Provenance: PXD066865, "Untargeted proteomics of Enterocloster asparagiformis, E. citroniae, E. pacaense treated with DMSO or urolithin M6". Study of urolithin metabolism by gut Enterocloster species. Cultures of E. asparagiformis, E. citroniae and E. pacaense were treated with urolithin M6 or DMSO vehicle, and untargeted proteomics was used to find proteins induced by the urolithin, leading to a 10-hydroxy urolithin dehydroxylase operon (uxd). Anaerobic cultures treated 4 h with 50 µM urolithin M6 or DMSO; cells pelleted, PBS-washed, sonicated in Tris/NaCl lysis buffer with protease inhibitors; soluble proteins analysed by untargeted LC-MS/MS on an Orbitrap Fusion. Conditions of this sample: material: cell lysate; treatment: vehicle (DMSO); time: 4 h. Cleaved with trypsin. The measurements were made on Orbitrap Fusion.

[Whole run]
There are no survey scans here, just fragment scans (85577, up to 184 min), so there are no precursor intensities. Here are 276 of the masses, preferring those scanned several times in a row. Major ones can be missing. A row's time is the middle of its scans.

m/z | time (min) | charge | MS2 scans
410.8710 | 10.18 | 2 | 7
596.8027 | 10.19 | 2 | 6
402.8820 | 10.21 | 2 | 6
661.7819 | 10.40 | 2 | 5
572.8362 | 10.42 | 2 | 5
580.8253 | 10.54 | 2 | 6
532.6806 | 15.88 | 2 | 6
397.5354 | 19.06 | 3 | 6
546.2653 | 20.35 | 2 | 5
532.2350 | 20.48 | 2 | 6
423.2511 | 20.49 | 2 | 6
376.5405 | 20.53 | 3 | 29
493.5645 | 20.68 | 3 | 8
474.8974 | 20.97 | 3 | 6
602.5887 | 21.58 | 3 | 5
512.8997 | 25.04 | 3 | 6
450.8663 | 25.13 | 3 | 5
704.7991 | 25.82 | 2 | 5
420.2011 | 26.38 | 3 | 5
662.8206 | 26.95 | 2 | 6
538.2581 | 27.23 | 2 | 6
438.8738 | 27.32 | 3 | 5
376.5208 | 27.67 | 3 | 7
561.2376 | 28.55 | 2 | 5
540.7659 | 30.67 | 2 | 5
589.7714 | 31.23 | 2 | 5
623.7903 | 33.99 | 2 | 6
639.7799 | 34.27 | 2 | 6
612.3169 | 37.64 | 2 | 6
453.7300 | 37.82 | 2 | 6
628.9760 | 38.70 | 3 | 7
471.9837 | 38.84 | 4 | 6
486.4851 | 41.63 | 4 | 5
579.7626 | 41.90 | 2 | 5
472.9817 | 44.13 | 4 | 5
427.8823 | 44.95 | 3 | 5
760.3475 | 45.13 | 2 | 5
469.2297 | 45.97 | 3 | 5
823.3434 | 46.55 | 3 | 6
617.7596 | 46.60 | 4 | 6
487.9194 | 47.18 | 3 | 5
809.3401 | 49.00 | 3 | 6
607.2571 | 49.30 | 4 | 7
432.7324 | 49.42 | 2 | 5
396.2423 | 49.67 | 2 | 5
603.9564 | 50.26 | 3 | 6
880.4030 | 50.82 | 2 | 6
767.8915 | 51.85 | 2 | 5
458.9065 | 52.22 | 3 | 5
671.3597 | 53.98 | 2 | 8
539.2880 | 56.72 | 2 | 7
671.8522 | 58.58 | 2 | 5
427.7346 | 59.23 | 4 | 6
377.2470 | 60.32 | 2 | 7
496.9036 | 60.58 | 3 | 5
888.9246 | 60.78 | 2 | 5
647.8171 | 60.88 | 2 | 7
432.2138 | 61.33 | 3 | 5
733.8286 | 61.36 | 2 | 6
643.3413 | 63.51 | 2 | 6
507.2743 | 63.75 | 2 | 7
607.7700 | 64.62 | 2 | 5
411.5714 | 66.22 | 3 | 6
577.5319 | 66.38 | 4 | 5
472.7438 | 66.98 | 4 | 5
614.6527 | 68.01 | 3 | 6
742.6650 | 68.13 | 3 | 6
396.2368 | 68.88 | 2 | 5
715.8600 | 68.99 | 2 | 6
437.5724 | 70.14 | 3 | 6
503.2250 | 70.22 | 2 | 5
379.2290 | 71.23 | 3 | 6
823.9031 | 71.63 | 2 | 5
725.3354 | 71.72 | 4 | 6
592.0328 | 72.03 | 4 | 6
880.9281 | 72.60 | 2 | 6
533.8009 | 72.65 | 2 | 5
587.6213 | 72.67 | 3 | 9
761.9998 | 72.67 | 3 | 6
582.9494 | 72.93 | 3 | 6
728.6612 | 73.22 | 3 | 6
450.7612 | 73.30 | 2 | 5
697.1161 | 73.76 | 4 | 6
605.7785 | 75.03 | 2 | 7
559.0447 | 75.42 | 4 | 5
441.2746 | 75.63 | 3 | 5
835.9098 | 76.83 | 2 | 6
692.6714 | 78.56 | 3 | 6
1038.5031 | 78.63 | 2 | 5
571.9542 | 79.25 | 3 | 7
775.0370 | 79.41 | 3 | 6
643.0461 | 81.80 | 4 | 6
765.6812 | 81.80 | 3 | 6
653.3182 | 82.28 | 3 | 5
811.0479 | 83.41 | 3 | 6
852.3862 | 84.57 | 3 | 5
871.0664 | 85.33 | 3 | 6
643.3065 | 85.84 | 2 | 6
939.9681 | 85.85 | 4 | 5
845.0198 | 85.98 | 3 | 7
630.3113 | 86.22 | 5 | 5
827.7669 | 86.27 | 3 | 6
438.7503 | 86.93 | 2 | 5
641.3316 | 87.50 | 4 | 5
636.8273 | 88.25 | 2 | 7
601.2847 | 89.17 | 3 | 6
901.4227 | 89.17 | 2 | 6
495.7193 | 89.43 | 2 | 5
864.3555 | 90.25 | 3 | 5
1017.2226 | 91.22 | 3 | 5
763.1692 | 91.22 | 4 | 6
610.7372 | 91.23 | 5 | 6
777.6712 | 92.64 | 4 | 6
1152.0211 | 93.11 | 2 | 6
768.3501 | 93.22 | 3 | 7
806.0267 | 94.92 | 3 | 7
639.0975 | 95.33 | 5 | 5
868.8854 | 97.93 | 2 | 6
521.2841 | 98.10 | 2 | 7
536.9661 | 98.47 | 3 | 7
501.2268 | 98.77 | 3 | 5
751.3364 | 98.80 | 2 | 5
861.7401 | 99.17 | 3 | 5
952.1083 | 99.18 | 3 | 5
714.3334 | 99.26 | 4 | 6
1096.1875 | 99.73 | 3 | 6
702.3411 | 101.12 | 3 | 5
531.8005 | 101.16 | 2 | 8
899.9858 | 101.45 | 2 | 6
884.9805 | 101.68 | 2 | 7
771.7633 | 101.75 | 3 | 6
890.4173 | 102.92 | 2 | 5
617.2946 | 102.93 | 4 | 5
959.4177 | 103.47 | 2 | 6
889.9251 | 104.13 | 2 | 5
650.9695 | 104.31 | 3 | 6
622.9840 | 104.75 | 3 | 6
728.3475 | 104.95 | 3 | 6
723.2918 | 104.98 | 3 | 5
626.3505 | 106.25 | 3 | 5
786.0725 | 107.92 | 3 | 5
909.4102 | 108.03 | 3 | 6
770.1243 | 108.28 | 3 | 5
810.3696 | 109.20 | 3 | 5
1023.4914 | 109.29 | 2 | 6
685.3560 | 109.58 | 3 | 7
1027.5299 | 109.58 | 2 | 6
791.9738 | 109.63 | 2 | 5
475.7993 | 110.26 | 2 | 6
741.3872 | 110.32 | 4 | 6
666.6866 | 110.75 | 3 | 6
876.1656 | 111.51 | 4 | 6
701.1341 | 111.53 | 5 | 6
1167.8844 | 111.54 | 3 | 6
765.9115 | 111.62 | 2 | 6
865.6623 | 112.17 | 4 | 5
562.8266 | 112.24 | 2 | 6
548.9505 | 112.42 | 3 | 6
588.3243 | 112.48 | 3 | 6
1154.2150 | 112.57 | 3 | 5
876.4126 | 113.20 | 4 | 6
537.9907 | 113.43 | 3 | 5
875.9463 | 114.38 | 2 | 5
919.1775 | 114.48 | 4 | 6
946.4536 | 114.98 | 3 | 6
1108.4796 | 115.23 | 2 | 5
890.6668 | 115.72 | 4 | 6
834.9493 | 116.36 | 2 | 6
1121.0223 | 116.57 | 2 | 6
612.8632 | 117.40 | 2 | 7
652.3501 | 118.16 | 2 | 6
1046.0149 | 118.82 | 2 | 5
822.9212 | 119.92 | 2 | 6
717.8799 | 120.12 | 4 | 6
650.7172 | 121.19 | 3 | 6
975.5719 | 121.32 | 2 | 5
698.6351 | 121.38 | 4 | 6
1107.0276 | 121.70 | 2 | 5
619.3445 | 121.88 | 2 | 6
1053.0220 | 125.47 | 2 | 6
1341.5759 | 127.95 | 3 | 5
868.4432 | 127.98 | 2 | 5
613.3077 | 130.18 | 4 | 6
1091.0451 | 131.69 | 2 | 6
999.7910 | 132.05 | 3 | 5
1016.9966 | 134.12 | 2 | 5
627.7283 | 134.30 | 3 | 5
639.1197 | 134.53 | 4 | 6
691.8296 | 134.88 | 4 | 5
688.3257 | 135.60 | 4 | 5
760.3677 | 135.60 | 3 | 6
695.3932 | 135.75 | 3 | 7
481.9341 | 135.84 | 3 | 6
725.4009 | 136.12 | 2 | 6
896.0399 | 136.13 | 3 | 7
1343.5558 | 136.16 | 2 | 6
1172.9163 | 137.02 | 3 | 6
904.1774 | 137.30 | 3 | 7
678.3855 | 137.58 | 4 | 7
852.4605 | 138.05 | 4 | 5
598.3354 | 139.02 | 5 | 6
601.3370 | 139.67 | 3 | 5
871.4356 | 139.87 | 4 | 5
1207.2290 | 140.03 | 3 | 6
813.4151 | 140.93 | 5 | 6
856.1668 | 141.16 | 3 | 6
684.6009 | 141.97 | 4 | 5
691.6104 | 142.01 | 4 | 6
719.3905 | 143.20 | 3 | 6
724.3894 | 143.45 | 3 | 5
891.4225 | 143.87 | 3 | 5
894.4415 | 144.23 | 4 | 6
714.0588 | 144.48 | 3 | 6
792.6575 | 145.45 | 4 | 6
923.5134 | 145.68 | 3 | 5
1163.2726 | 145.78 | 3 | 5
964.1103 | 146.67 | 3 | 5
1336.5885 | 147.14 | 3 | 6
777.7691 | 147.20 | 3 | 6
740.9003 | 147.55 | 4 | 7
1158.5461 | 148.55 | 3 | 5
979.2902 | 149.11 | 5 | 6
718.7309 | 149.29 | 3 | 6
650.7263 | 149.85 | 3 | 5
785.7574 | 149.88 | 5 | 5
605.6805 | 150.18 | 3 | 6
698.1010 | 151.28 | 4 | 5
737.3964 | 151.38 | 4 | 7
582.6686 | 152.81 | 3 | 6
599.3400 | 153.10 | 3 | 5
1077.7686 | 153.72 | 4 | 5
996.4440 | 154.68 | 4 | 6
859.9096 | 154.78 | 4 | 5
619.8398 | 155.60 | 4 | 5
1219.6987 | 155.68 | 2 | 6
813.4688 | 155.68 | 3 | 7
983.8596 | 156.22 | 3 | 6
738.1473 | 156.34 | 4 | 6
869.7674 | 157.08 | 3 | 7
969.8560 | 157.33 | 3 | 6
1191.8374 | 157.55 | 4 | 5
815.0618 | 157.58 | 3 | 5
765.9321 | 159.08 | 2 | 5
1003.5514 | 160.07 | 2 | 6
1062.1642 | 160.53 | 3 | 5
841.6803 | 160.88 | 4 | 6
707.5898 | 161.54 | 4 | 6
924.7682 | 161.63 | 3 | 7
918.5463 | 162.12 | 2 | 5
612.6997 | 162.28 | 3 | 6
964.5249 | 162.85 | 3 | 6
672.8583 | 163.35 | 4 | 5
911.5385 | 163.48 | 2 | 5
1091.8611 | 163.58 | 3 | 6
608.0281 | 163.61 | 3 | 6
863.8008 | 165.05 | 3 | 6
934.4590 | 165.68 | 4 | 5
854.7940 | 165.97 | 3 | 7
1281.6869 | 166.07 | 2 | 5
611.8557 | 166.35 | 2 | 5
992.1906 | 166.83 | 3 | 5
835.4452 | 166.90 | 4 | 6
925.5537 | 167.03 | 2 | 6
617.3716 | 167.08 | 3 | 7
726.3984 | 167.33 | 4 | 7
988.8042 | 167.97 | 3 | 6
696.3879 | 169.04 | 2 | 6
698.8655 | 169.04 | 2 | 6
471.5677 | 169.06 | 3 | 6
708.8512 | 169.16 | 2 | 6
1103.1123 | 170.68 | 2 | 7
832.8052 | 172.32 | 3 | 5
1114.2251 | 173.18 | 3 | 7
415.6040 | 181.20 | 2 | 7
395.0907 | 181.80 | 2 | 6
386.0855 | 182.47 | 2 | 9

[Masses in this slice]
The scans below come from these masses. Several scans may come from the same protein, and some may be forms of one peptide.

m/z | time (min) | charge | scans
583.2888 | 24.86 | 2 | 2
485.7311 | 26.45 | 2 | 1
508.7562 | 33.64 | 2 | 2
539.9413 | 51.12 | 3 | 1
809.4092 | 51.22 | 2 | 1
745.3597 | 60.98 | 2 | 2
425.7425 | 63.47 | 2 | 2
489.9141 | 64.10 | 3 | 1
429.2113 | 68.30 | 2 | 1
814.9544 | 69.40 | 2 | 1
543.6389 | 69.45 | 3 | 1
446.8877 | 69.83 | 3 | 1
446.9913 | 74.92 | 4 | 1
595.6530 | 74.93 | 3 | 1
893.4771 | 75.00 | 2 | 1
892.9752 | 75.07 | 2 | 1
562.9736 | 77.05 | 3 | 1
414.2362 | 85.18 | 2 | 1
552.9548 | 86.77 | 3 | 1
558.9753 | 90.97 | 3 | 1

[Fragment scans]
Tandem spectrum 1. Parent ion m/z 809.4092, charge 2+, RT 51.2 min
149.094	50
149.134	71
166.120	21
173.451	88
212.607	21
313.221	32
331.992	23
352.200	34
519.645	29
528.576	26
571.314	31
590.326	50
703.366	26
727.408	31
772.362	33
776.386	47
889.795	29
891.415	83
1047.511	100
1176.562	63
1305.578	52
Candidate: KAIEEGVDADTVSQR
Match confidence: 0.90
Next best: -
Source protein: Cysteine--tRNA ligase (cysS, A0ABV2G3A3, Enterocloster citroniae)
Identified fragments: 313.221 is b3; 571.314 is b5; 590.326 is y5; 727.408 is b7; 776.386 is y7; 891.415 is y8; 1047.511 is y10; 1176.562 is y11; 1305.578 is y12

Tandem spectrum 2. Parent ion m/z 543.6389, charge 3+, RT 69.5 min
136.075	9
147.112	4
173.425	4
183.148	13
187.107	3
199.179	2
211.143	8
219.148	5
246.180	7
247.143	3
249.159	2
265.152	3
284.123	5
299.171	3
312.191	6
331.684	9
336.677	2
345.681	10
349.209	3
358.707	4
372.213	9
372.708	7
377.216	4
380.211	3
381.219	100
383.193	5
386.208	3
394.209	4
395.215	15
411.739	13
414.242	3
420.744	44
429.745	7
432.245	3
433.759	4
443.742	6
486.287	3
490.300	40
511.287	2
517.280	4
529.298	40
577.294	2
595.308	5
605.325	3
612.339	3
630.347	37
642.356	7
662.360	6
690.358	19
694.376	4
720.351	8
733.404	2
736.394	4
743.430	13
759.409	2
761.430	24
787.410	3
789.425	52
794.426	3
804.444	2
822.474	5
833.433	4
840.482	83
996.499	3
Candidate: RKEEFVPLTPGEVK
Match confidence: 0.99
Next best: -
Source protein: Cysteine--tRNA ligase (cysS, A0ABV2G3A3, Enterocloster citroniae)
Identified fragments: 147.112 is y1; 183.148 is int(PL-CO); 211.143 is int(PL); 219.148 is int(FV-CO); 246.180 is y2; 247.143 is int(FV); 265.152 is y5 2+; 284.123 is int(PGE); 312.191 is int(PLT); 336.677 is b5-H2O 2+; 345.681 is b5 2+; 383.193 is int(PGEV); 386.208 is b6-H2O 2+; 395.215 is b6 2+; 411.739 is y8-H2O 2+; 414.242 is b3; 420.744 is y8 2+; 432.245 is y4; 443.742 is b7 2+; 511.287 is y5-H2O; 529.298 is y5; 595.308 is int(PLTPGE); 612.339 is y6-H2O; 630.347 is y6; 662.360 is a5; 690.358 is b5; 743.430 is y7; 761.430 is a6; 789.425 is b6; 822.474 is y8-H2O; 840.482 is y8

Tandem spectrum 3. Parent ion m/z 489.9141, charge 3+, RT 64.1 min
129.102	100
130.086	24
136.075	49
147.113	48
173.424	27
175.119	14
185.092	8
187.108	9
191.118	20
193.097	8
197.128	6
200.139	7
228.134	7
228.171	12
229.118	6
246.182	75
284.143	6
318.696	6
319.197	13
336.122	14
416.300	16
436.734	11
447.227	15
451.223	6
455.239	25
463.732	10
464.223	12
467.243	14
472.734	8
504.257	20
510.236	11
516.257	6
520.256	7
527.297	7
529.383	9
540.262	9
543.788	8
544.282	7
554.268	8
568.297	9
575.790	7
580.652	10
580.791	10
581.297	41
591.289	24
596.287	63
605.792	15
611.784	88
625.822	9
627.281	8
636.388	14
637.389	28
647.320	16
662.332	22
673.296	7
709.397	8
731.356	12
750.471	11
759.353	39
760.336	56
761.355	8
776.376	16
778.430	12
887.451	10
Candidate: RYFEYKGYDVK
Match confidence: 0.99
Next best: -
Source protein: a variant or close relative of Cysteine--tRNA ligase (cysS, A0ABV2G3A3, Enterocloster citroniae)
Identified fragments: 129.102 is y1-H2O; 130.086 is y1-NH3; 136.075 is imm Y; 147.113 is y1; 228.171 is y2-H2O; 246.182 is y2; 336.122 is int(GYD); 436.734 is y7 2+; 463.732 is b7-H2O 2+; 464.223 is b7-NH3 2+; 467.243 is b3; 472.734 is b7 2+; 554.268 is b8 2+; 581.297 is y5; 596.287 is b4; 611.784 is b9 2+; 647.320 is y10-H2O 2+; 709.397 is y6; 731.356 is a5; 759.353 is b5; 887.451 is b6

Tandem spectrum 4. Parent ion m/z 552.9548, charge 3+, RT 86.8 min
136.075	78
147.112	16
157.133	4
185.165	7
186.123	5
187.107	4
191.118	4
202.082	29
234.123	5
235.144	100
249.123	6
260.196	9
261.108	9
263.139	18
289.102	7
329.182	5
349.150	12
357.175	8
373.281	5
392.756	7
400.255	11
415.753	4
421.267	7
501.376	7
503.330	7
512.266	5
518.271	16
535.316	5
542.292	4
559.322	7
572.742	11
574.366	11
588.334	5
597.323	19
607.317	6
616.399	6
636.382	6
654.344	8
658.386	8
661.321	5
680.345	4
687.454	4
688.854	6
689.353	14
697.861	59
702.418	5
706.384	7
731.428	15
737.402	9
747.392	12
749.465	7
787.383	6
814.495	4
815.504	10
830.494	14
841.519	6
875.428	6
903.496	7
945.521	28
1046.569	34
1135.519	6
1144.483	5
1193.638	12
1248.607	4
Candidate: YVSNFTDVDDKIIK
Match confidence: 0.99
Next best: -
Source protein: Cysteine--tRNA ligase (cysS, A0ABV2G3A3, Enterocloster citroniae)
Identified fragments: 136.075 is imm Y; 147.112 is y1; 187.107 is int(VS); 202.082 is int(SN); 235.144 is a2; 249.123 is int(FT); 260.196 is y2; 263.139 is b2; 349.150 is int(SNF); 373.281 is y3; 415.753 is y7 2+; 501.376 is y4; 597.323 is y10 2+; 616.399 is y5; 654.344 is y11 2+; 688.854 is y12-H2O 2+; 689.353 is y12-NH3 2+; 697.861 is y12 2+; 731.428 is y6; 747.392 is y13 2+; 830.494 is y7; 945.521 is y8; 1046.569 is y9; 1193.638 is y10
Probably mixed in: GKDQIFEGPLASLKR (3+), giving 186.123 is b2; 503.330 is y4; 542.292 is b5; 574.366 is y5; 687.454 is y6; 841.519 is y8; 875.428 is b8

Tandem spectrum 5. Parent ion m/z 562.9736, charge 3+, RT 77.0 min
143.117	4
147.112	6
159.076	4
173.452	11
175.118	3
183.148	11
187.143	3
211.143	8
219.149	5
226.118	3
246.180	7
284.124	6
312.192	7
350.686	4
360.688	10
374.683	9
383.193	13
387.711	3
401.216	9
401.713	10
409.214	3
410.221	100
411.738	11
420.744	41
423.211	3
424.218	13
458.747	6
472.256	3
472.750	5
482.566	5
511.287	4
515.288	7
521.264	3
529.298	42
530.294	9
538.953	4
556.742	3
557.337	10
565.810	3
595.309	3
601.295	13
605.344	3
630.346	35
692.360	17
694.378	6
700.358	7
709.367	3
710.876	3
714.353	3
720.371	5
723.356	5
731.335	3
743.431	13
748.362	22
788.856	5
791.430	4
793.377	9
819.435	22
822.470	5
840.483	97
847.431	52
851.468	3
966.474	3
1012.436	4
Against scan 2, the neutral mass is about 58.00 Da heavier. Recurring here: that scan's y1, y2, y5, y6, y7, y8 and y8 2+. Shifted by that mass, divided by the ion's charge: scan 2's b3 to 472.256, b5 to 748.362, b5 2+ to 374.683, b6 to 847.431, b6 2+ to 424.218.
Candidate: RK[+58.0055]EEFVPLTPGEVK
Match confidence: 0.70
Next best: -
Source protein: Cysteine--tRNA ligase (cysS, A0ABV2G3A3, Enterocloster citroniae), if the peptide is right
Identified fragments: 147.112 is y1; 183.148 is int(PL-CO); 211.143 is int(PL); 246.180 is y2; 284.124 is int(PGE); 312.192 is int(PLT); 374.683 is b5 2+; 383.193 is int(PGEV); 411.738 is y8-H2O 2+; 420.744 is y8 2+; 424.218 is b6 2+; 472.256 is b3; 472.750 is b7 2+; 511.287 is y5-H2O; 529.298 is y5; 595.309 is int(PLTPGE); 601.295 is b4; 630.346 is y6; 720.371 is a5; 731.335 is b5-NH3; 743.431 is y7; 748.362 is b5; 819.435 is a6; 822.470 is y8-H2O; 840.483 is y8; 847.431 is b6

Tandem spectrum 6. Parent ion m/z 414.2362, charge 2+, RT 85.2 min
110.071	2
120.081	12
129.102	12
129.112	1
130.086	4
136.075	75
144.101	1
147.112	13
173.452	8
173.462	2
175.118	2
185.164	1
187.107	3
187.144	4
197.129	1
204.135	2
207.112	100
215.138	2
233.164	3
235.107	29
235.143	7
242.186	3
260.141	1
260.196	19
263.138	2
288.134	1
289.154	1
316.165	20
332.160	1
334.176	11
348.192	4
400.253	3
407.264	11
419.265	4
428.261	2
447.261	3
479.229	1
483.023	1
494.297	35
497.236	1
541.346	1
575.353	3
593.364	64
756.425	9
Candidate: AYVSFLK
Match confidence: 0.99
Next best: -
Source protein: a variant or close relative of Cysteine--tRNA ligase (cysS, A0ABV2G3A3, Enterocloster citroniae)
Identified fragments: 120.081 is imm F; 129.102 is y1-H2O; 130.086 is y1-NH3; 136.075 is imm Y; 147.112 is y1; 187.107 is int(VS); 207.112 is a2; 235.107 is b2; 235.143 is int(YV-CO); 242.186 is y2-H2O; 260.196 is y2; 263.138 is int(YV); 316.165 is b3-H2O; 334.176 is b3; 348.192 is int(SFL); 407.264 is y3; 447.261 is int(VSFL); 494.297 is y4; 497.236 is int(YVSF); 575.353 is y5-H2O; 593.364 is y5; 756.425 is y6

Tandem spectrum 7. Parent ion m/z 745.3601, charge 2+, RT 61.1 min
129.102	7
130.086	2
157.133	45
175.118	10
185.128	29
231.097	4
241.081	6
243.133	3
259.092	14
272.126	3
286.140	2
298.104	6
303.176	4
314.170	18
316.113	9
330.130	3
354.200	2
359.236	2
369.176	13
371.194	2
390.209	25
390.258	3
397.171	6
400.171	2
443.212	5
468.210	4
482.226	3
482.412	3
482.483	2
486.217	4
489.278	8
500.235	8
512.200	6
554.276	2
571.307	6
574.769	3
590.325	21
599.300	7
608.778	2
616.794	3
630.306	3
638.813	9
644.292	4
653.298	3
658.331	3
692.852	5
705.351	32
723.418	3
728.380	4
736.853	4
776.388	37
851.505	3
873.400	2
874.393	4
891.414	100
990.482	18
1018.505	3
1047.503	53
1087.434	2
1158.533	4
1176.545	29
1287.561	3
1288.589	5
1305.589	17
Relative to scan 1, this peptide measures about 128.10 Da lighter. Recurring here: that scan's y5, y7, y8, y10, y11 and y12. Moved by the same mass: that scan's b3 to 185.128 (b2 here), b5 to 443.212 (b4 here), b7 to 599.300 (b6 here).
Candidate: AIEEGVDADTVSQR
Match confidence: 0.99
Next best: -
Source protein: Cysteine--tRNA ligase (cysS, A0ABV2G3A3, Enterocloster citroniae)
Identified fragments: 157.133 is a2; 175.118 is y1; 185.128 is b2; 231.097 is int(EE-CO); 241.081 is int(EE-H2O); 243.133 is int(IE); 259.092 is int(EE); 272.126 is int(GVD); 286.140 is int(EGV); 298.104 is int(EEG-H2O); 303.176 is y2; 314.170 is b3; 316.113 is int(EEG); 390.209 is y3; 443.212 is b4; 482.226 is b5-H2O; 489.278 is y4; 500.235 is b5; 571.307 is a6; 590.325 is y5; 599.300 is b6; 644.292 is y12-H2O 2+; 653.298 is y12 2+; 705.351 is y6; 776.388 is y7; 873.400 is y8-H2O; 874.393 is y8-NH3; 891.414 is y8; 990.482 is y9; 1047.503 is y10; 1158.533 is y11-H2O; 1176.545 is y11; 1305.589 is y12

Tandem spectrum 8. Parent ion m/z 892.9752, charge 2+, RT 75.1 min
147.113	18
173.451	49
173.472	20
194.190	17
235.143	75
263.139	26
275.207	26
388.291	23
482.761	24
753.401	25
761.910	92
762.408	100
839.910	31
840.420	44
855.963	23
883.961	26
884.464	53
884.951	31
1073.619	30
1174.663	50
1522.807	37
Compared with scan 4, the neutral mass is about 128.09 Da heavier. Recurring here: scan 4's b2 and y1. Moved by the same mass, divided by the ion's charge: scan 4's y2 to 388.291 (y3 here), y8 to 1073.619 (y9 here), y9 to 1174.663 (y10 here), y12 2+ to 761.910 (y13 2+ here).
Candidate: YVSNFTDVDDKIIKK
Match confidence: 0.90
Next best: -
Source protein: Cysteine--tRNA ligase (cysS, A0ABV2G3A3, Enterocloster citroniae)
Identified fragments: 147.113 is y1; 235.143 is a2; 263.139 is b2; 275.207 is y2; 388.291 is y3; 753.401 is y13-NH3 2+; 761.910 is y13 2+; 762.408 is y13 2+ isotope; 883.961 is p-H2O 2+; 884.464 is p-NH3 2+; 1073.619 is y9; 1174.663 is y10; 1522.807 is y13

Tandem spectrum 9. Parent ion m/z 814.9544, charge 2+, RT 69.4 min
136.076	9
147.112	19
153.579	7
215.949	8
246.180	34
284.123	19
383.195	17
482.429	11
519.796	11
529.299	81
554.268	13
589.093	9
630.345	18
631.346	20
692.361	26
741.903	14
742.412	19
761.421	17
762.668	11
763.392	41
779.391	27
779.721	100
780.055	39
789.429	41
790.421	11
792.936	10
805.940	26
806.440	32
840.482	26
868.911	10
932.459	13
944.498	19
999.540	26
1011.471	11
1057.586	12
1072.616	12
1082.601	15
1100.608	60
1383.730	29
Same neutral mass as scan 2, at another charge and at about the same time. The peaks in common include that scan's b6, y1, y2, y5, y6 and y8.
Candidate: RKEEFVPLTPGEVK
Match confidence: 0.90
Next best: -
Source protein: Cysteine--tRNA ligase (cysS, A0ABV2G3A3, Enterocloster citroniae)
Identified fragments: 147.112 is y1; 246.180 is y2; 284.123 is int(PGE); 383.195 is int(PGEV); 529.299 is y5; 630.345 is y6; 692.361 is b12 2+; 741.903 is b13 2+; 789.429 is b6; 805.940 is p-H2O 2+; 806.440 is p-NH3 2+; 840.482 is y8; 1072.616 is a9; 1082.601 is b9-H2O; 1100.608 is b9; 1383.730 is b12

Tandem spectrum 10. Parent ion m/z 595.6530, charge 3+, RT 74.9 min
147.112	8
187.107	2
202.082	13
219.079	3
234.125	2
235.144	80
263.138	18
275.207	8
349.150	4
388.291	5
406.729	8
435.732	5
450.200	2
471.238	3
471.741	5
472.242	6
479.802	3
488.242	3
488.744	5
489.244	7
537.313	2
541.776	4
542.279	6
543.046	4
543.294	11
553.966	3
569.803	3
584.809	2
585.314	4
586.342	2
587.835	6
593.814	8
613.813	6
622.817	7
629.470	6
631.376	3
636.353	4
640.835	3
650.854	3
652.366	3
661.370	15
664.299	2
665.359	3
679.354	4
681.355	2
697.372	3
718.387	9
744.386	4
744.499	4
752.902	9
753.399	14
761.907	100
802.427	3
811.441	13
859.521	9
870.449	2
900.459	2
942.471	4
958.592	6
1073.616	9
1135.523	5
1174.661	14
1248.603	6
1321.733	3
Same neutral mass as scan 8, in a different charge state and at about the same time. Recurring here: that scan's b2, y1, y2, y3, y9, y10 and y13 2+.
Candidate: YVSNFTDVDDKIIKK
Match confidence: 0.99
Next best: -
Source protein: Cysteine--tRNA ligase (cysS, A0ABV2G3A3, Enterocloster citroniae)
Identified fragments: 147.112 is y1; 187.107 is int(VS); 202.082 is int(SN); 235.144 is a2; 263.138 is b2; 275.207 is y2; 349.150 is int(SNF); 388.291 is y3; 450.200 is int(SNFT); 472.242 is int(DDKI); 479.802 is y8 2+; 537.313 is y9 2+; 587.835 is y10 2+; 629.470 is y5; 652.366 is y11-H2O 2+; 661.370 is y11 2+; 718.387 is y12 2+; 744.499 is y6; 752.902 is y13-H2O 2+; 753.399 is y13-NH3 2+; 761.907 is y13 2+; 811.441 is y14 2+; 859.521 is y7; 958.592 is y8; 1073.616 is y9; 1174.661 is y10; 1321.733 is y11

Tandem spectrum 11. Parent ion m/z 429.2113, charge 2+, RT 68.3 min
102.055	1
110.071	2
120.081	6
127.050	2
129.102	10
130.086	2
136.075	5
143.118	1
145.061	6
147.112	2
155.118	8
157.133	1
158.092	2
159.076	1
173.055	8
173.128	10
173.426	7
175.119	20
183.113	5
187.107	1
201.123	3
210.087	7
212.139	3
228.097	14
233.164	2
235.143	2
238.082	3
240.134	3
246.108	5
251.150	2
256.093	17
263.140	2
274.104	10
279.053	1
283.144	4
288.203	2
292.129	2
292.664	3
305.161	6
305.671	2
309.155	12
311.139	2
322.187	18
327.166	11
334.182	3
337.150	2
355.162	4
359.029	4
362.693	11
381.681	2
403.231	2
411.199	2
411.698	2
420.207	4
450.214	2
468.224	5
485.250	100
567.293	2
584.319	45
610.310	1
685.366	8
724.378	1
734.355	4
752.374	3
Candidate: DGTVYFR
Match confidence: 0.99
Next best: -
Source protein: Cysteine--tRNA ligase (cysS, A0ABV2G3A3, Enterocloster citroniae)
Identified fragments: 120.081 is imm F; 136.075 is imm Y; 145.061 is a2; 158.092 is y1-NH3; 159.076 is int(GT); 173.055 is b2; 173.128 is int(TV-CO); 175.119 is y1; 183.113 is int(TV-H2O); 201.123 is int(TV); 235.143 is int(VY-CO); 246.108 is a3; 256.093 is b3-H2O; 263.140 is int(VY); 274.104 is b3; 283.144 is int(YF-CO); 292.664 is y4 2+; 305.161 is y2-NH3; 311.139 is int(YF); 322.187 is y2; 334.182 is y5-H2O 2+; 355.162 is b4-H2O; 362.693 is y6-H2O 2+; 420.207 is p-H2O 2+; 468.224 is y3-NH3; 485.250 is y3; 567.293 is y4-NH3; 584.319 is y4; 685.366 is y5; 724.378 is y6-H2O

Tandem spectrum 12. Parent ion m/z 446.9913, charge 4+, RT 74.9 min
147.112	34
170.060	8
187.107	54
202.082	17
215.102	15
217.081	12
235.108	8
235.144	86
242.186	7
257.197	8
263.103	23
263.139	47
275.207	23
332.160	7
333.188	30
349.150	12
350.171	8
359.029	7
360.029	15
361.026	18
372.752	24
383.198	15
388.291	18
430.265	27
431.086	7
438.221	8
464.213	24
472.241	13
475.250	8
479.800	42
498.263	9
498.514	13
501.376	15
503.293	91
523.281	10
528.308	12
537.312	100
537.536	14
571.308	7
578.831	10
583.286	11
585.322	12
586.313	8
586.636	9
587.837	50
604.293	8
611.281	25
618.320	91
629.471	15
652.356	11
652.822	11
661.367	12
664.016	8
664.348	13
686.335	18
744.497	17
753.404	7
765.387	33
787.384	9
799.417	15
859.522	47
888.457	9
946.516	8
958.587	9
Same neutral mass as scan 8, in a different charge state and at about the same time. The peaks in common include scan 8's b2, y1, y2 and y3.
Candidate: YVSNFTDVDDKIIKK
Match confidence: 0.99
Next best: -
Source protein: Cysteine--tRNA ligase (cysS, A0ABV2G3A3, Enterocloster citroniae)
Identified fragments: 147.112 is y1; 187.107 is int(VS); 202.082 is int(SN); 215.102 is int(DV); 217.081 is int(TD); 235.144 is a2; 242.186 is int(KI); 257.197 is y2-H2O; 263.139 is b2; 275.207 is y2; 332.160 is b3-H2O; 349.150 is int(SNF); 350.171 is b3; 372.752 is y6 2+; 388.291 is y3; 430.265 is y7 2+; 464.213 is b4; 472.241 is int(DDKI); 479.800 is y8 2+; 501.376 is y4; 528.308 is y9-H2O 2+; 537.312 is y9 2+; 578.831 is y10-H2O 2+; 583.286 is a5; 587.837 is y10 2+; 611.281 is b5; 629.471 is y5; 661.367 is y11 2+; 744.497 is y6; 859.522 is y7; 958.587 is y8

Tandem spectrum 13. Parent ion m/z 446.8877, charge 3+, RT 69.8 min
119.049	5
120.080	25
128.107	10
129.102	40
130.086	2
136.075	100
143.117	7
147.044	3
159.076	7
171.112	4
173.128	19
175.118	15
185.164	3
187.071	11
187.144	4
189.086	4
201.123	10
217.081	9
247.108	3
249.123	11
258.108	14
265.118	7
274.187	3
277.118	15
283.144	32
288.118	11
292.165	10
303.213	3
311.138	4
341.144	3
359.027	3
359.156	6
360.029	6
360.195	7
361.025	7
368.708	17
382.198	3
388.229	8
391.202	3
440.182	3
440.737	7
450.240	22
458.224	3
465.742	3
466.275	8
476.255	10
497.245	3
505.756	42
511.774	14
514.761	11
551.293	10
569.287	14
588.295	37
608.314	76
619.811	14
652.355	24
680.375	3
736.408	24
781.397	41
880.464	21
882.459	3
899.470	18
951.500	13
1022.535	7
Candidate: YFEYKGYNVR
Match confidence: 0.99
Next best: -
Source protein: Cysteine--tRNA ligase (cysS, A0ABV2G3A3, Enterocloster citroniae)
Identified fragments: 120.080 is imm F; 136.075 is imm Y; 175.118 is y1; 249.123 is int(FE-CO); 274.187 is y2; 277.118 is int(FE); 283.144 is a2; 292.165 is int(YK); 311.138 is b2; 360.195 is y6-NH3 2+; 368.708 is y6 2+; 388.229 is y3; 440.182 is b3; 450.240 is y7 2+; 505.756 is y8-H2O 2+; 514.761 is y8 2+; 551.293 is y4; 588.295 is y9 2+; 608.314 is y5; 736.408 is y6; 899.470 is y7
Probably mixed in: VTDAAVEWYKR (3+), giving 201.123 is b2; 303.213 is y2; 458.224 is b5; 466.275 is y3; 652.355 is y4; 781.397 is y5; 880.464 is y6; 951.500 is y7; 1022.535 is y8

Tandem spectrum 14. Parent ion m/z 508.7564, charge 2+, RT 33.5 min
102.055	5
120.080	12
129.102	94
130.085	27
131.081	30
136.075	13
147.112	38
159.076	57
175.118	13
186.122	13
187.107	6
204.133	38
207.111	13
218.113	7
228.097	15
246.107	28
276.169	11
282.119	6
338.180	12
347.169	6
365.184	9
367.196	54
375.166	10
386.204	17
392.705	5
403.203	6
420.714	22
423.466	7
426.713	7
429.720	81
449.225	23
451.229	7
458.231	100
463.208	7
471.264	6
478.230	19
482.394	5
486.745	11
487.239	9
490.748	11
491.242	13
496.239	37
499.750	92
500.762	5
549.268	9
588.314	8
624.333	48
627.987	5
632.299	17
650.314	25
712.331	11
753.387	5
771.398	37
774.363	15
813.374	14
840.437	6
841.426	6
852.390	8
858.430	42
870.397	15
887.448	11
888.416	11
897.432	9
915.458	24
Candidate: TGSFKEYGK
Match confidence: 0.99
Next best: -
Source protein: a variant or close relative of Cysteine--tRNA ligase (cysS, A0ABV2G3A3, Enterocloster citroniae)
Identified fragments: 102.055 is imm E; 120.080 is imm F; 129.102 is y1-H2O; 130.085 is y1-NH3; 131.081 is a2; 136.075 is imm Y; 147.112 is y1; 159.076 is b2; 186.122 is y2-H2O; 187.107 is y2-NH3; 204.133 is y2; 218.113 is a3; 228.097 is b3-H2O; 246.107 is b3; 276.169 is int(FK); 367.196 is y3; 375.166 is b4-H2O; 386.204 is y6 2+; 420.714 is y7-H2O 2+; 429.720 is y7 2+; 449.225 is y8-H2O 2+; 458.231 is y8 2+; 478.230 is y4-H2O; 496.239 is y4; 499.750 is p-H2O 2+; 624.333 is y5; 632.299 is b6-H2O; 650.314 is b6; 753.387 is y6-H2O; 771.398 is y6; 813.374 is b7; 852.390 is b8-H2O; 858.430 is y7; 870.397 is b8; 915.458 is y8

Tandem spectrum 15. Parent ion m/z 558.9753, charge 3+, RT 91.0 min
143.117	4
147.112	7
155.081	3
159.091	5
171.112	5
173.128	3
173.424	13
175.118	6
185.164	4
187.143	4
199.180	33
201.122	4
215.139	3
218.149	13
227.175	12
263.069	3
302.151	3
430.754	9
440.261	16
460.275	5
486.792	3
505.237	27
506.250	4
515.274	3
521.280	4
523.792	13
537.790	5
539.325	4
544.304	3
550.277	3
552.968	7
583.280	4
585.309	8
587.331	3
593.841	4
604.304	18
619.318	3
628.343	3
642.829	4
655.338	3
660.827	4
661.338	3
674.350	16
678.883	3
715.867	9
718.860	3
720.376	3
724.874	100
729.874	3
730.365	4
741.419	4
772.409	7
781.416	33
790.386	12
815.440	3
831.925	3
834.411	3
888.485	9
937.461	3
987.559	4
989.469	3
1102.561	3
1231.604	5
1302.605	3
Candidate: ILTC[+58.0055]VDKLRDLEAK
Match confidence: 0.90
Next best: -
Source protein: a variant or close relative of Cysteine--tRNA ligase (cysS, A0ABV2G3A3, Enterocloster citroniae)
Identified fragments: 147.112 is y1; 187.143 is int(LT-CO); 199.180 is a2; 201.122 is y2-NH3; 215.139 is int(LT); 218.149 is y2; 227.175 is b2; 263.069 is int(TC[+58.0055]); 460.275 is y4; 486.792 is y8 2+; 521.280 is y13 3+; 544.304 is y9 2+; 552.968 is p-H2O 3+; 593.841 is y10 2+; 674.350 is y11 2+; 715.867 is y12-H2O 2+; 720.376 is b12-H2O 2+; 724.874 is y12 2+; 772.409 is y13-H2O 2+; 781.416 is y13 2+
Probably mixed in: RIKDDLFWVGGTDR (3+), giving 175.118 is y1; 505.237 is y5; 604.304 is y6; 628.343 is b5; 741.419 is b6; 790.386 is y7; 888.485 is b7

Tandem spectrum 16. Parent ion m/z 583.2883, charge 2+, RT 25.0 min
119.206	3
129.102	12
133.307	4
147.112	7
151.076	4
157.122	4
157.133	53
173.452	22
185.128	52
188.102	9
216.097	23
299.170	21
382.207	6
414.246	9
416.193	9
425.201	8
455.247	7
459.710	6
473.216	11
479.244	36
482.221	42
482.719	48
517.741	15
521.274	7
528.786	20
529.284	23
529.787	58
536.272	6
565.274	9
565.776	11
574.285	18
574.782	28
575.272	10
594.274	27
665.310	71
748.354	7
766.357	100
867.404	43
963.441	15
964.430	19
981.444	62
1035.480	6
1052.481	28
Candidate: LANTTADSGSTK
Match confidence: 0.99
Next best: -
Source protein: a variant or close relative of Cysteine--tRNA ligase (cysS, A0ABV2G3A3, Enterocloster citroniae)
Identified fragments: 129.102 is y1-H2O; 147.112 is y1; 157.133 is a2; 185.128 is b2; 188.102 is int(NT-CO); 216.097 is int(NT); 299.170 is b3; 382.207 is b4-H2O; 425.201 is y9-H2O 2+; 479.244 is y5; 482.221 is y10-H2O 2+; 482.719 is y10-H2O 2+ isotope; 517.741 is y11-H2O 2+; 574.285 is p-H2O 2+; 594.274 is y6; 665.310 is y7; 766.357 is y8; 867.404 is y9; 963.441 is y10-H2O; 981.444 is y10; 1052.481 is y11

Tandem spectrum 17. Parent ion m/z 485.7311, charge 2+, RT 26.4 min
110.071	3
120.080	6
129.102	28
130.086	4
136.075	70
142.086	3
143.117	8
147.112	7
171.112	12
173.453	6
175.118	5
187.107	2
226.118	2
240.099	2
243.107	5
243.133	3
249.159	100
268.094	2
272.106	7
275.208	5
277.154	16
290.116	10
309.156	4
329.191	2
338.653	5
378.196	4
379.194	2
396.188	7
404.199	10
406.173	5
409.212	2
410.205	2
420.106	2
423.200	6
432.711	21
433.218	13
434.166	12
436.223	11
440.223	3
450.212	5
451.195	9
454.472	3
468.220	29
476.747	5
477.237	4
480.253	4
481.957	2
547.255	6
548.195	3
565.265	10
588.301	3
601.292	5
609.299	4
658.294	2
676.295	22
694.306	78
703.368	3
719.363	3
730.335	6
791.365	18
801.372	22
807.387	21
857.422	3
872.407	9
Candidate: YIEEC[+58.0055]KK
Match confidence: 0.90
Next best: -
Source protein: Cysteine--tRNA ligase (cysS, A0ABV2G3A3, Enterocloster citroniae)
Identified fragments: 129.102 is y1-H2O; 130.086 is y1-NH3; 136.075 is imm Y; 147.112 is y1; 243.133 is int(IE); 249.159 is a2; 275.208 is y2; 277.154 is b2; 290.116 is int(C[+58.0055]K); 338.653 is y5-H2O 2+; 404.199 is y6 2+; 420.106 is int(EEC[+58.0055]); 436.223 is y3; 547.255 is y4-H2O; 565.265 is y4; 676.295 is y5-H2O; 694.306 is y5; 807.387 is y6

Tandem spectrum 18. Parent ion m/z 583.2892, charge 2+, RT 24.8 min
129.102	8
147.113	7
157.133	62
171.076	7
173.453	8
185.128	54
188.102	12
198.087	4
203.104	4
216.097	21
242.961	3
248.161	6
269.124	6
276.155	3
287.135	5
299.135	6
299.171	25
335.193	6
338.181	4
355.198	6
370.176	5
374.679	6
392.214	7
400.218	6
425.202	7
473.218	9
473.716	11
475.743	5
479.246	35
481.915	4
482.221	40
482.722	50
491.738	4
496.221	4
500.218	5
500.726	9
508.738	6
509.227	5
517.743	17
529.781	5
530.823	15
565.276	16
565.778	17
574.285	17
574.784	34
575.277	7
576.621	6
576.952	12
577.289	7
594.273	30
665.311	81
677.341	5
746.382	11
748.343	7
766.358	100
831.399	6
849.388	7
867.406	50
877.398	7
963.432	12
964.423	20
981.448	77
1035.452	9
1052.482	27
The same precursor as scan 16 and at about the same time. Shared peaks include scan 16's y1, y5, y6, y7, y8, y9, y10 and y11.
Candidate: LANTTADSGSTK
Match confidence: 0.99
Next best: -
Source protein: a variant or close relative of Cysteine--tRNA ligase (cysS, A0ABV2G3A3, Enterocloster citroniae)
Identified fragments: 129.102 is y1-H2O; 147.113 is y1; 157.133 is a2; 185.128 is b2; 188.102 is int(NT-CO); 198.087 is int(NT-H2O); 203.104 is int(TT); 216.097 is int(NT); 248.161 is y2; 269.124 is int(ANT-H2O); 287.135 is int(ANT); 299.171 is b3; 335.193 is y3; 374.679 is y8-H2O 2+; 392.214 is y4; 400.218 is b4; 425.202 is y9-H2O 2+; 479.246 is y5; 482.221 is y10-H2O 2+; 517.743 is y11-H2O 2+; 574.285 is p-H2O 2+; 594.273 is y6; 665.311 is y7; 748.343 is y8-H2O; 766.358 is y8; 849.388 is y9-H2O; 867.406 is y9; 963.432 is y10-H2O; 964.423 is y10-NH3; 981.448 is y10; 1035.452 is y11-NH3; 1052.482 is y11

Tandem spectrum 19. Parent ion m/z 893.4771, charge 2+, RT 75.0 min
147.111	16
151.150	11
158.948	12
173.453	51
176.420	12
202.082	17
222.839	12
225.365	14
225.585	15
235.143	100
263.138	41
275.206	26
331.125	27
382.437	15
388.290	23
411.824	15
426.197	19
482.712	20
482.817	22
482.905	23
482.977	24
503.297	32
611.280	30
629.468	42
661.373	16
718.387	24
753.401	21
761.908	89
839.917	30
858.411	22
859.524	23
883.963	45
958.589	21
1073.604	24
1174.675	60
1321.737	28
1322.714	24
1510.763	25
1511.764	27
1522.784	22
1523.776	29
Candidate: YVSNFTDVDDKIIKK isolated at M+1
Match confidence: 0.99
Next best: -
Source protein: Cysteine--tRNA ligase (cysS, A0ABV2G3A3, Enterocloster citroniae)
Identified fragments: 147.111 is y1; 202.082 is int(SN); 235.143 is a2; 263.138 is b2; 275.206 is y2; 388.290 is y3; 611.280 is b5; 629.468 is y5; 661.373 is y11 2+; 718.387 is y12 2+; 753.401 is y13-NH3 2+; 761.908 is y13 2+; 859.524 is y7; 883.963 is p-H2O 2+; 958.589 is y8; 1073.604 is y9; 1174.675 is y10; 1321.737 is y11; 1510.763 is b13; 1511.764 is b13 isotope; 1522.784 is y13; 1523.776 is y13 isotope

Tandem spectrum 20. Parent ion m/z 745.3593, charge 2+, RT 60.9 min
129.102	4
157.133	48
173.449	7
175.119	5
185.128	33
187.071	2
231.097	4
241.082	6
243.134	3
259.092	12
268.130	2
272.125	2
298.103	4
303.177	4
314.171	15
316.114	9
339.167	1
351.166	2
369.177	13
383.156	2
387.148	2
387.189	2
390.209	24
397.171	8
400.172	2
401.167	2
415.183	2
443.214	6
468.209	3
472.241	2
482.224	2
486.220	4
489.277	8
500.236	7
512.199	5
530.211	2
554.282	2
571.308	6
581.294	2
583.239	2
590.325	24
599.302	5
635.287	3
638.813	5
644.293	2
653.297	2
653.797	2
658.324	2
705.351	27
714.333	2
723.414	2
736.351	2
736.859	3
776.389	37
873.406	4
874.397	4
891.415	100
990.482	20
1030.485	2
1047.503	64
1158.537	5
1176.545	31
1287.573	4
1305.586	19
The same precursor as scan 7 and at about the same time. Shared peaks include scan 7's y6, y7, y8, y9, y10, y11, y12 and y12 2+.
Candidate: AIEEGVDADTVSQR
Match confidence: 0.99
Next best: -
Source protein: Cysteine--tRNA ligase (cysS, A0ABV2G3A3, Enterocloster citroniae)
Identified fragments: 157.133 is a2; 175.119 is y1; 185.128 is b2; 187.071 is int(EG); 231.097 is int(EE-CO); 241.082 is int(EE-H2O); 243.134 is int(IE); 259.092 is int(EE); 272.125 is int(GVD); 298.103 is int(EEG-H2O); 303.177 is y2; 314.171 is b3; 316.114 is int(EEG); 387.189 is int(ADTV); 390.209 is y3; 401.167 is int(EGVD); 415.183 is int(EEGV); 443.214 is b4; 472.241 is a5; 482.224 is b5-H2O; 489.277 is y4; 500.236 is b5; 571.308 is a6; 581.294 is b6-H2O; 590.325 is y5; 599.302 is b6; 644.293 is y12-H2O 2+; 653.297 is y12 2+; 653.797 is y12 2+ isotope; 705.351 is y6; 714.333 is b7; 736.351 is p-H2O 2+; 736.859 is p-H2O 2+ isotope; 776.389 is y7; 873.406 is y8-H2O; 874.397 is y8-NH3; 891.415 is y8; 990.482 is y9; 1030.485 is y10-NH3; 1047.503 is y10; 1158.537 is y11-H2O; 1176.545 is y11; 1287.573 is y12-H2O; 1305.586 is y12

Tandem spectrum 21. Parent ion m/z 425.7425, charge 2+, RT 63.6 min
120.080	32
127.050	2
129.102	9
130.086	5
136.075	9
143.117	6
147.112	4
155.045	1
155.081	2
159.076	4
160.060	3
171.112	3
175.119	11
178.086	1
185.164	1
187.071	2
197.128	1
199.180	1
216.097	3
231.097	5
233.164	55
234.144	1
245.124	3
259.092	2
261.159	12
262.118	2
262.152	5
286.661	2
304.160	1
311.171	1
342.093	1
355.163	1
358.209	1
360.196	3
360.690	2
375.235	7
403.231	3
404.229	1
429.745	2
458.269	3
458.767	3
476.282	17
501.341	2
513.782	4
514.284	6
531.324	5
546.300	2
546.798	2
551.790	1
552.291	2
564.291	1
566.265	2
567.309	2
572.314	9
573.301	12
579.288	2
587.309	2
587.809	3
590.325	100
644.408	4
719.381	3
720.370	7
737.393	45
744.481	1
Candidate: IFNTLSR
Match confidence: 0.99
Next best: -
Source protein: Cysteine--tRNA ligase (cysS, A0ABV2G3A3, Enterocloster citroniae)
Identified fragments: 120.080 is imm F; 175.119 is y1; 216.097 is int(NT); 233.164 is a2; 245.124 is y2-NH3; 261.159 is b2; 262.118 is int(FN); 262.152 is y2; 286.661 is y5-H2O 2+; 358.209 is y3-NH3; 360.196 is y6-H2O 2+; 360.690 is y6-NH3 2+; 375.235 is y3; 458.269 is y4-H2O; 476.282 is y4; 573.301 is y5-NH3; 590.325 is y5; 719.381 is y6-H2O; 720.370 is y6-NH3; 737.393 is y6

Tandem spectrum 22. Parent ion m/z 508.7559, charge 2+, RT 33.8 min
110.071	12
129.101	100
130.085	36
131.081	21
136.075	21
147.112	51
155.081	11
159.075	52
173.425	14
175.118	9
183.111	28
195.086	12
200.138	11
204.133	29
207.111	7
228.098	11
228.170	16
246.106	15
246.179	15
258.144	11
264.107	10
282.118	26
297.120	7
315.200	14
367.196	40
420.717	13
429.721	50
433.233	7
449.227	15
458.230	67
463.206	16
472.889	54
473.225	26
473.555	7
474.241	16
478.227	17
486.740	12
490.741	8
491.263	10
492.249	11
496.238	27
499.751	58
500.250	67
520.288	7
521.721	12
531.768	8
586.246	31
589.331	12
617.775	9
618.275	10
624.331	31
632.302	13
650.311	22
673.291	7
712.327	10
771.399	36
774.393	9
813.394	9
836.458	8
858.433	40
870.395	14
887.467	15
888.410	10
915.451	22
The same precursor as scan 14 and at about the same time. The peaks in common include scan 14's y3, y4, y5, y6, y7, y7 2+, y8 and y8 2+.
Candidate: TGSFKEYGK
Match confidence: 0.99
Next best: -
Source protein: a variant or close relative of Cysteine--tRNA ligase (cysS, A0ABV2G3A3, Enterocloster citroniae)
Identified fragments: 129.101 is y1-H2O; 130.085 is y1-NH3; 131.081 is a2; 136.075 is imm Y; 147.112 is y1; 159.075 is b2; 204.133 is y2; 228.098 is b3-H2O; 246.106 is b3; 258.144 is int(KE); 367.196 is y3; 420.717 is y7-H2O 2+; 429.721 is y7 2+; 449.227 is y8-H2O 2+; 458.230 is y8 2+; 478.227 is y4-H2O; 496.238 is y4; 499.751 is p-H2O 2+; 500.250 is p-H2O 2+ isotope; 624.331 is y5; 632.302 is b6-H2O; 650.311 is b6; 771.399 is y6; 858.433 is y7; 870.395 is b8; 915.451 is y8

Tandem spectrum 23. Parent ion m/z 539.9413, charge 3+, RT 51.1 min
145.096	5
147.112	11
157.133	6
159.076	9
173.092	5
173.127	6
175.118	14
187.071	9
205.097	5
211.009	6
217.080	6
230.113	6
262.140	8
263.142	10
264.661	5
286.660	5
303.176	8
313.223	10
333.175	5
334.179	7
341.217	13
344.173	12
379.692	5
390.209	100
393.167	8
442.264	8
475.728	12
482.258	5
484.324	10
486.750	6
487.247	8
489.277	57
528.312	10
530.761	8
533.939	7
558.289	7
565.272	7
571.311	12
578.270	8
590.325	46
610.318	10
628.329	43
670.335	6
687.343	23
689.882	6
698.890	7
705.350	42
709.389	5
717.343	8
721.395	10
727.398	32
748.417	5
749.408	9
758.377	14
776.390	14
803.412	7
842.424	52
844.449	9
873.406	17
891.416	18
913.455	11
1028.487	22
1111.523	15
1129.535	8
Same neutral mass as scan 1, in a different charge state and at about the same time. Shared peaks include scan 1's b3, b5, b7, y5, y7 and y8.
Candidate: KAIEEGVDADTVSQR
Match confidence: 0.99
Next best: -
Source protein: Cysteine--tRNA ligase (cysS, A0ABV2G3A3, Enterocloster citroniae)
Identified fragments: 159.076 is int(EG-CO); 175.118 is y1; 187.071 is int(EG); 217.080 is int(DT); 286.660 is y5-H2O 2+; 303.176 is y2; 313.223 is b3; 344.173 is y6-H2O 2+; 379.692 is y7-H2O 2+; 390.209 is y3; 442.264 is b4; 489.277 is y4; 533.939 is p-H2O 3+; 565.272 is b11 2+; 571.311 is b5; 590.325 is y5; 610.318 is b6-H2O; 628.329 is b6; 687.343 is y6-H2O; 705.350 is y6; 709.389 is b7-H2O; 727.398 is b7; 758.377 is y7-H2O; 776.390 is y7; 842.424 is b8; 873.406 is y8-H2O; 891.416 is y8; 913.455 is b9; 1028.487 is b10; 1111.523 is b11-H2O; 1129.535 is b11

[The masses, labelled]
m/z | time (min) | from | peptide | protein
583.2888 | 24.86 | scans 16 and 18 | LANTTADSGSTK | a variant or close relative of cysS
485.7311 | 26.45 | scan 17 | YIEEC[+58.0055]KK | cysS
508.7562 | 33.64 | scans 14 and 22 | TGSFKEYGK | a variant or close relative of cysS
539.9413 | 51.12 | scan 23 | KAIEEGVDADTVSQR | cysS
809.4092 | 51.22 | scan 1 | KAIEEGVDADTVSQR | cysS
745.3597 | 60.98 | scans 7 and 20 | AIEEGVDADTVSQR | cysS
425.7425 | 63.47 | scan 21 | IFNTLSR | cysS
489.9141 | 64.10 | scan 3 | RYFEYKGYDVK | a variant or close relative of cysS
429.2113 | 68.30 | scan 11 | DGTVYFR | cysS
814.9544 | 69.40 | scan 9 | RKEEFVPLTPGEVK | cysS
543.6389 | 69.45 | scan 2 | RKEEFVPLTPGEVK | cysS
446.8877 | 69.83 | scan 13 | YFEYKGYNVR | cysS
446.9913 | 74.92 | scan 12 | YVSNFTDVDDKIIKK | cysS
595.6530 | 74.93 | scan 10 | YVSNFTDVDDKIIKK | cysS
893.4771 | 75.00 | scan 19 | YVSNFTDVDDKIIKK isolated at M+1 | cysS
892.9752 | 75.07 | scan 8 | YVSNFTDVDDKIIKK | cysS
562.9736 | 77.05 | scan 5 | RK[+58.0055]EEFVPLTPGEVK (uncertain) | cysS, if the peptide is right
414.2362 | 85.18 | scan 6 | AYVSFLK | a variant or close relative of cysS
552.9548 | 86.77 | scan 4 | YVSNFTDVDDKIIK | cysS
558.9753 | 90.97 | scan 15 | ILTC[+58.0055]VDKLRDLEAK | a variant or close relative of cysS

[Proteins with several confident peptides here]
- Scans 1, 2, 3, 4, 6, 7, 8, 9, 10, 11, 12, 13, 14, 15, 16, 17, 18, 19, 20, 21, 22 and 23: 14 peptides of Cysteine--tRNA ligase (cysS, A0ABV2G3A3, Enterocloster citroniae) or of its close relatives. Scan 5 may belong here too.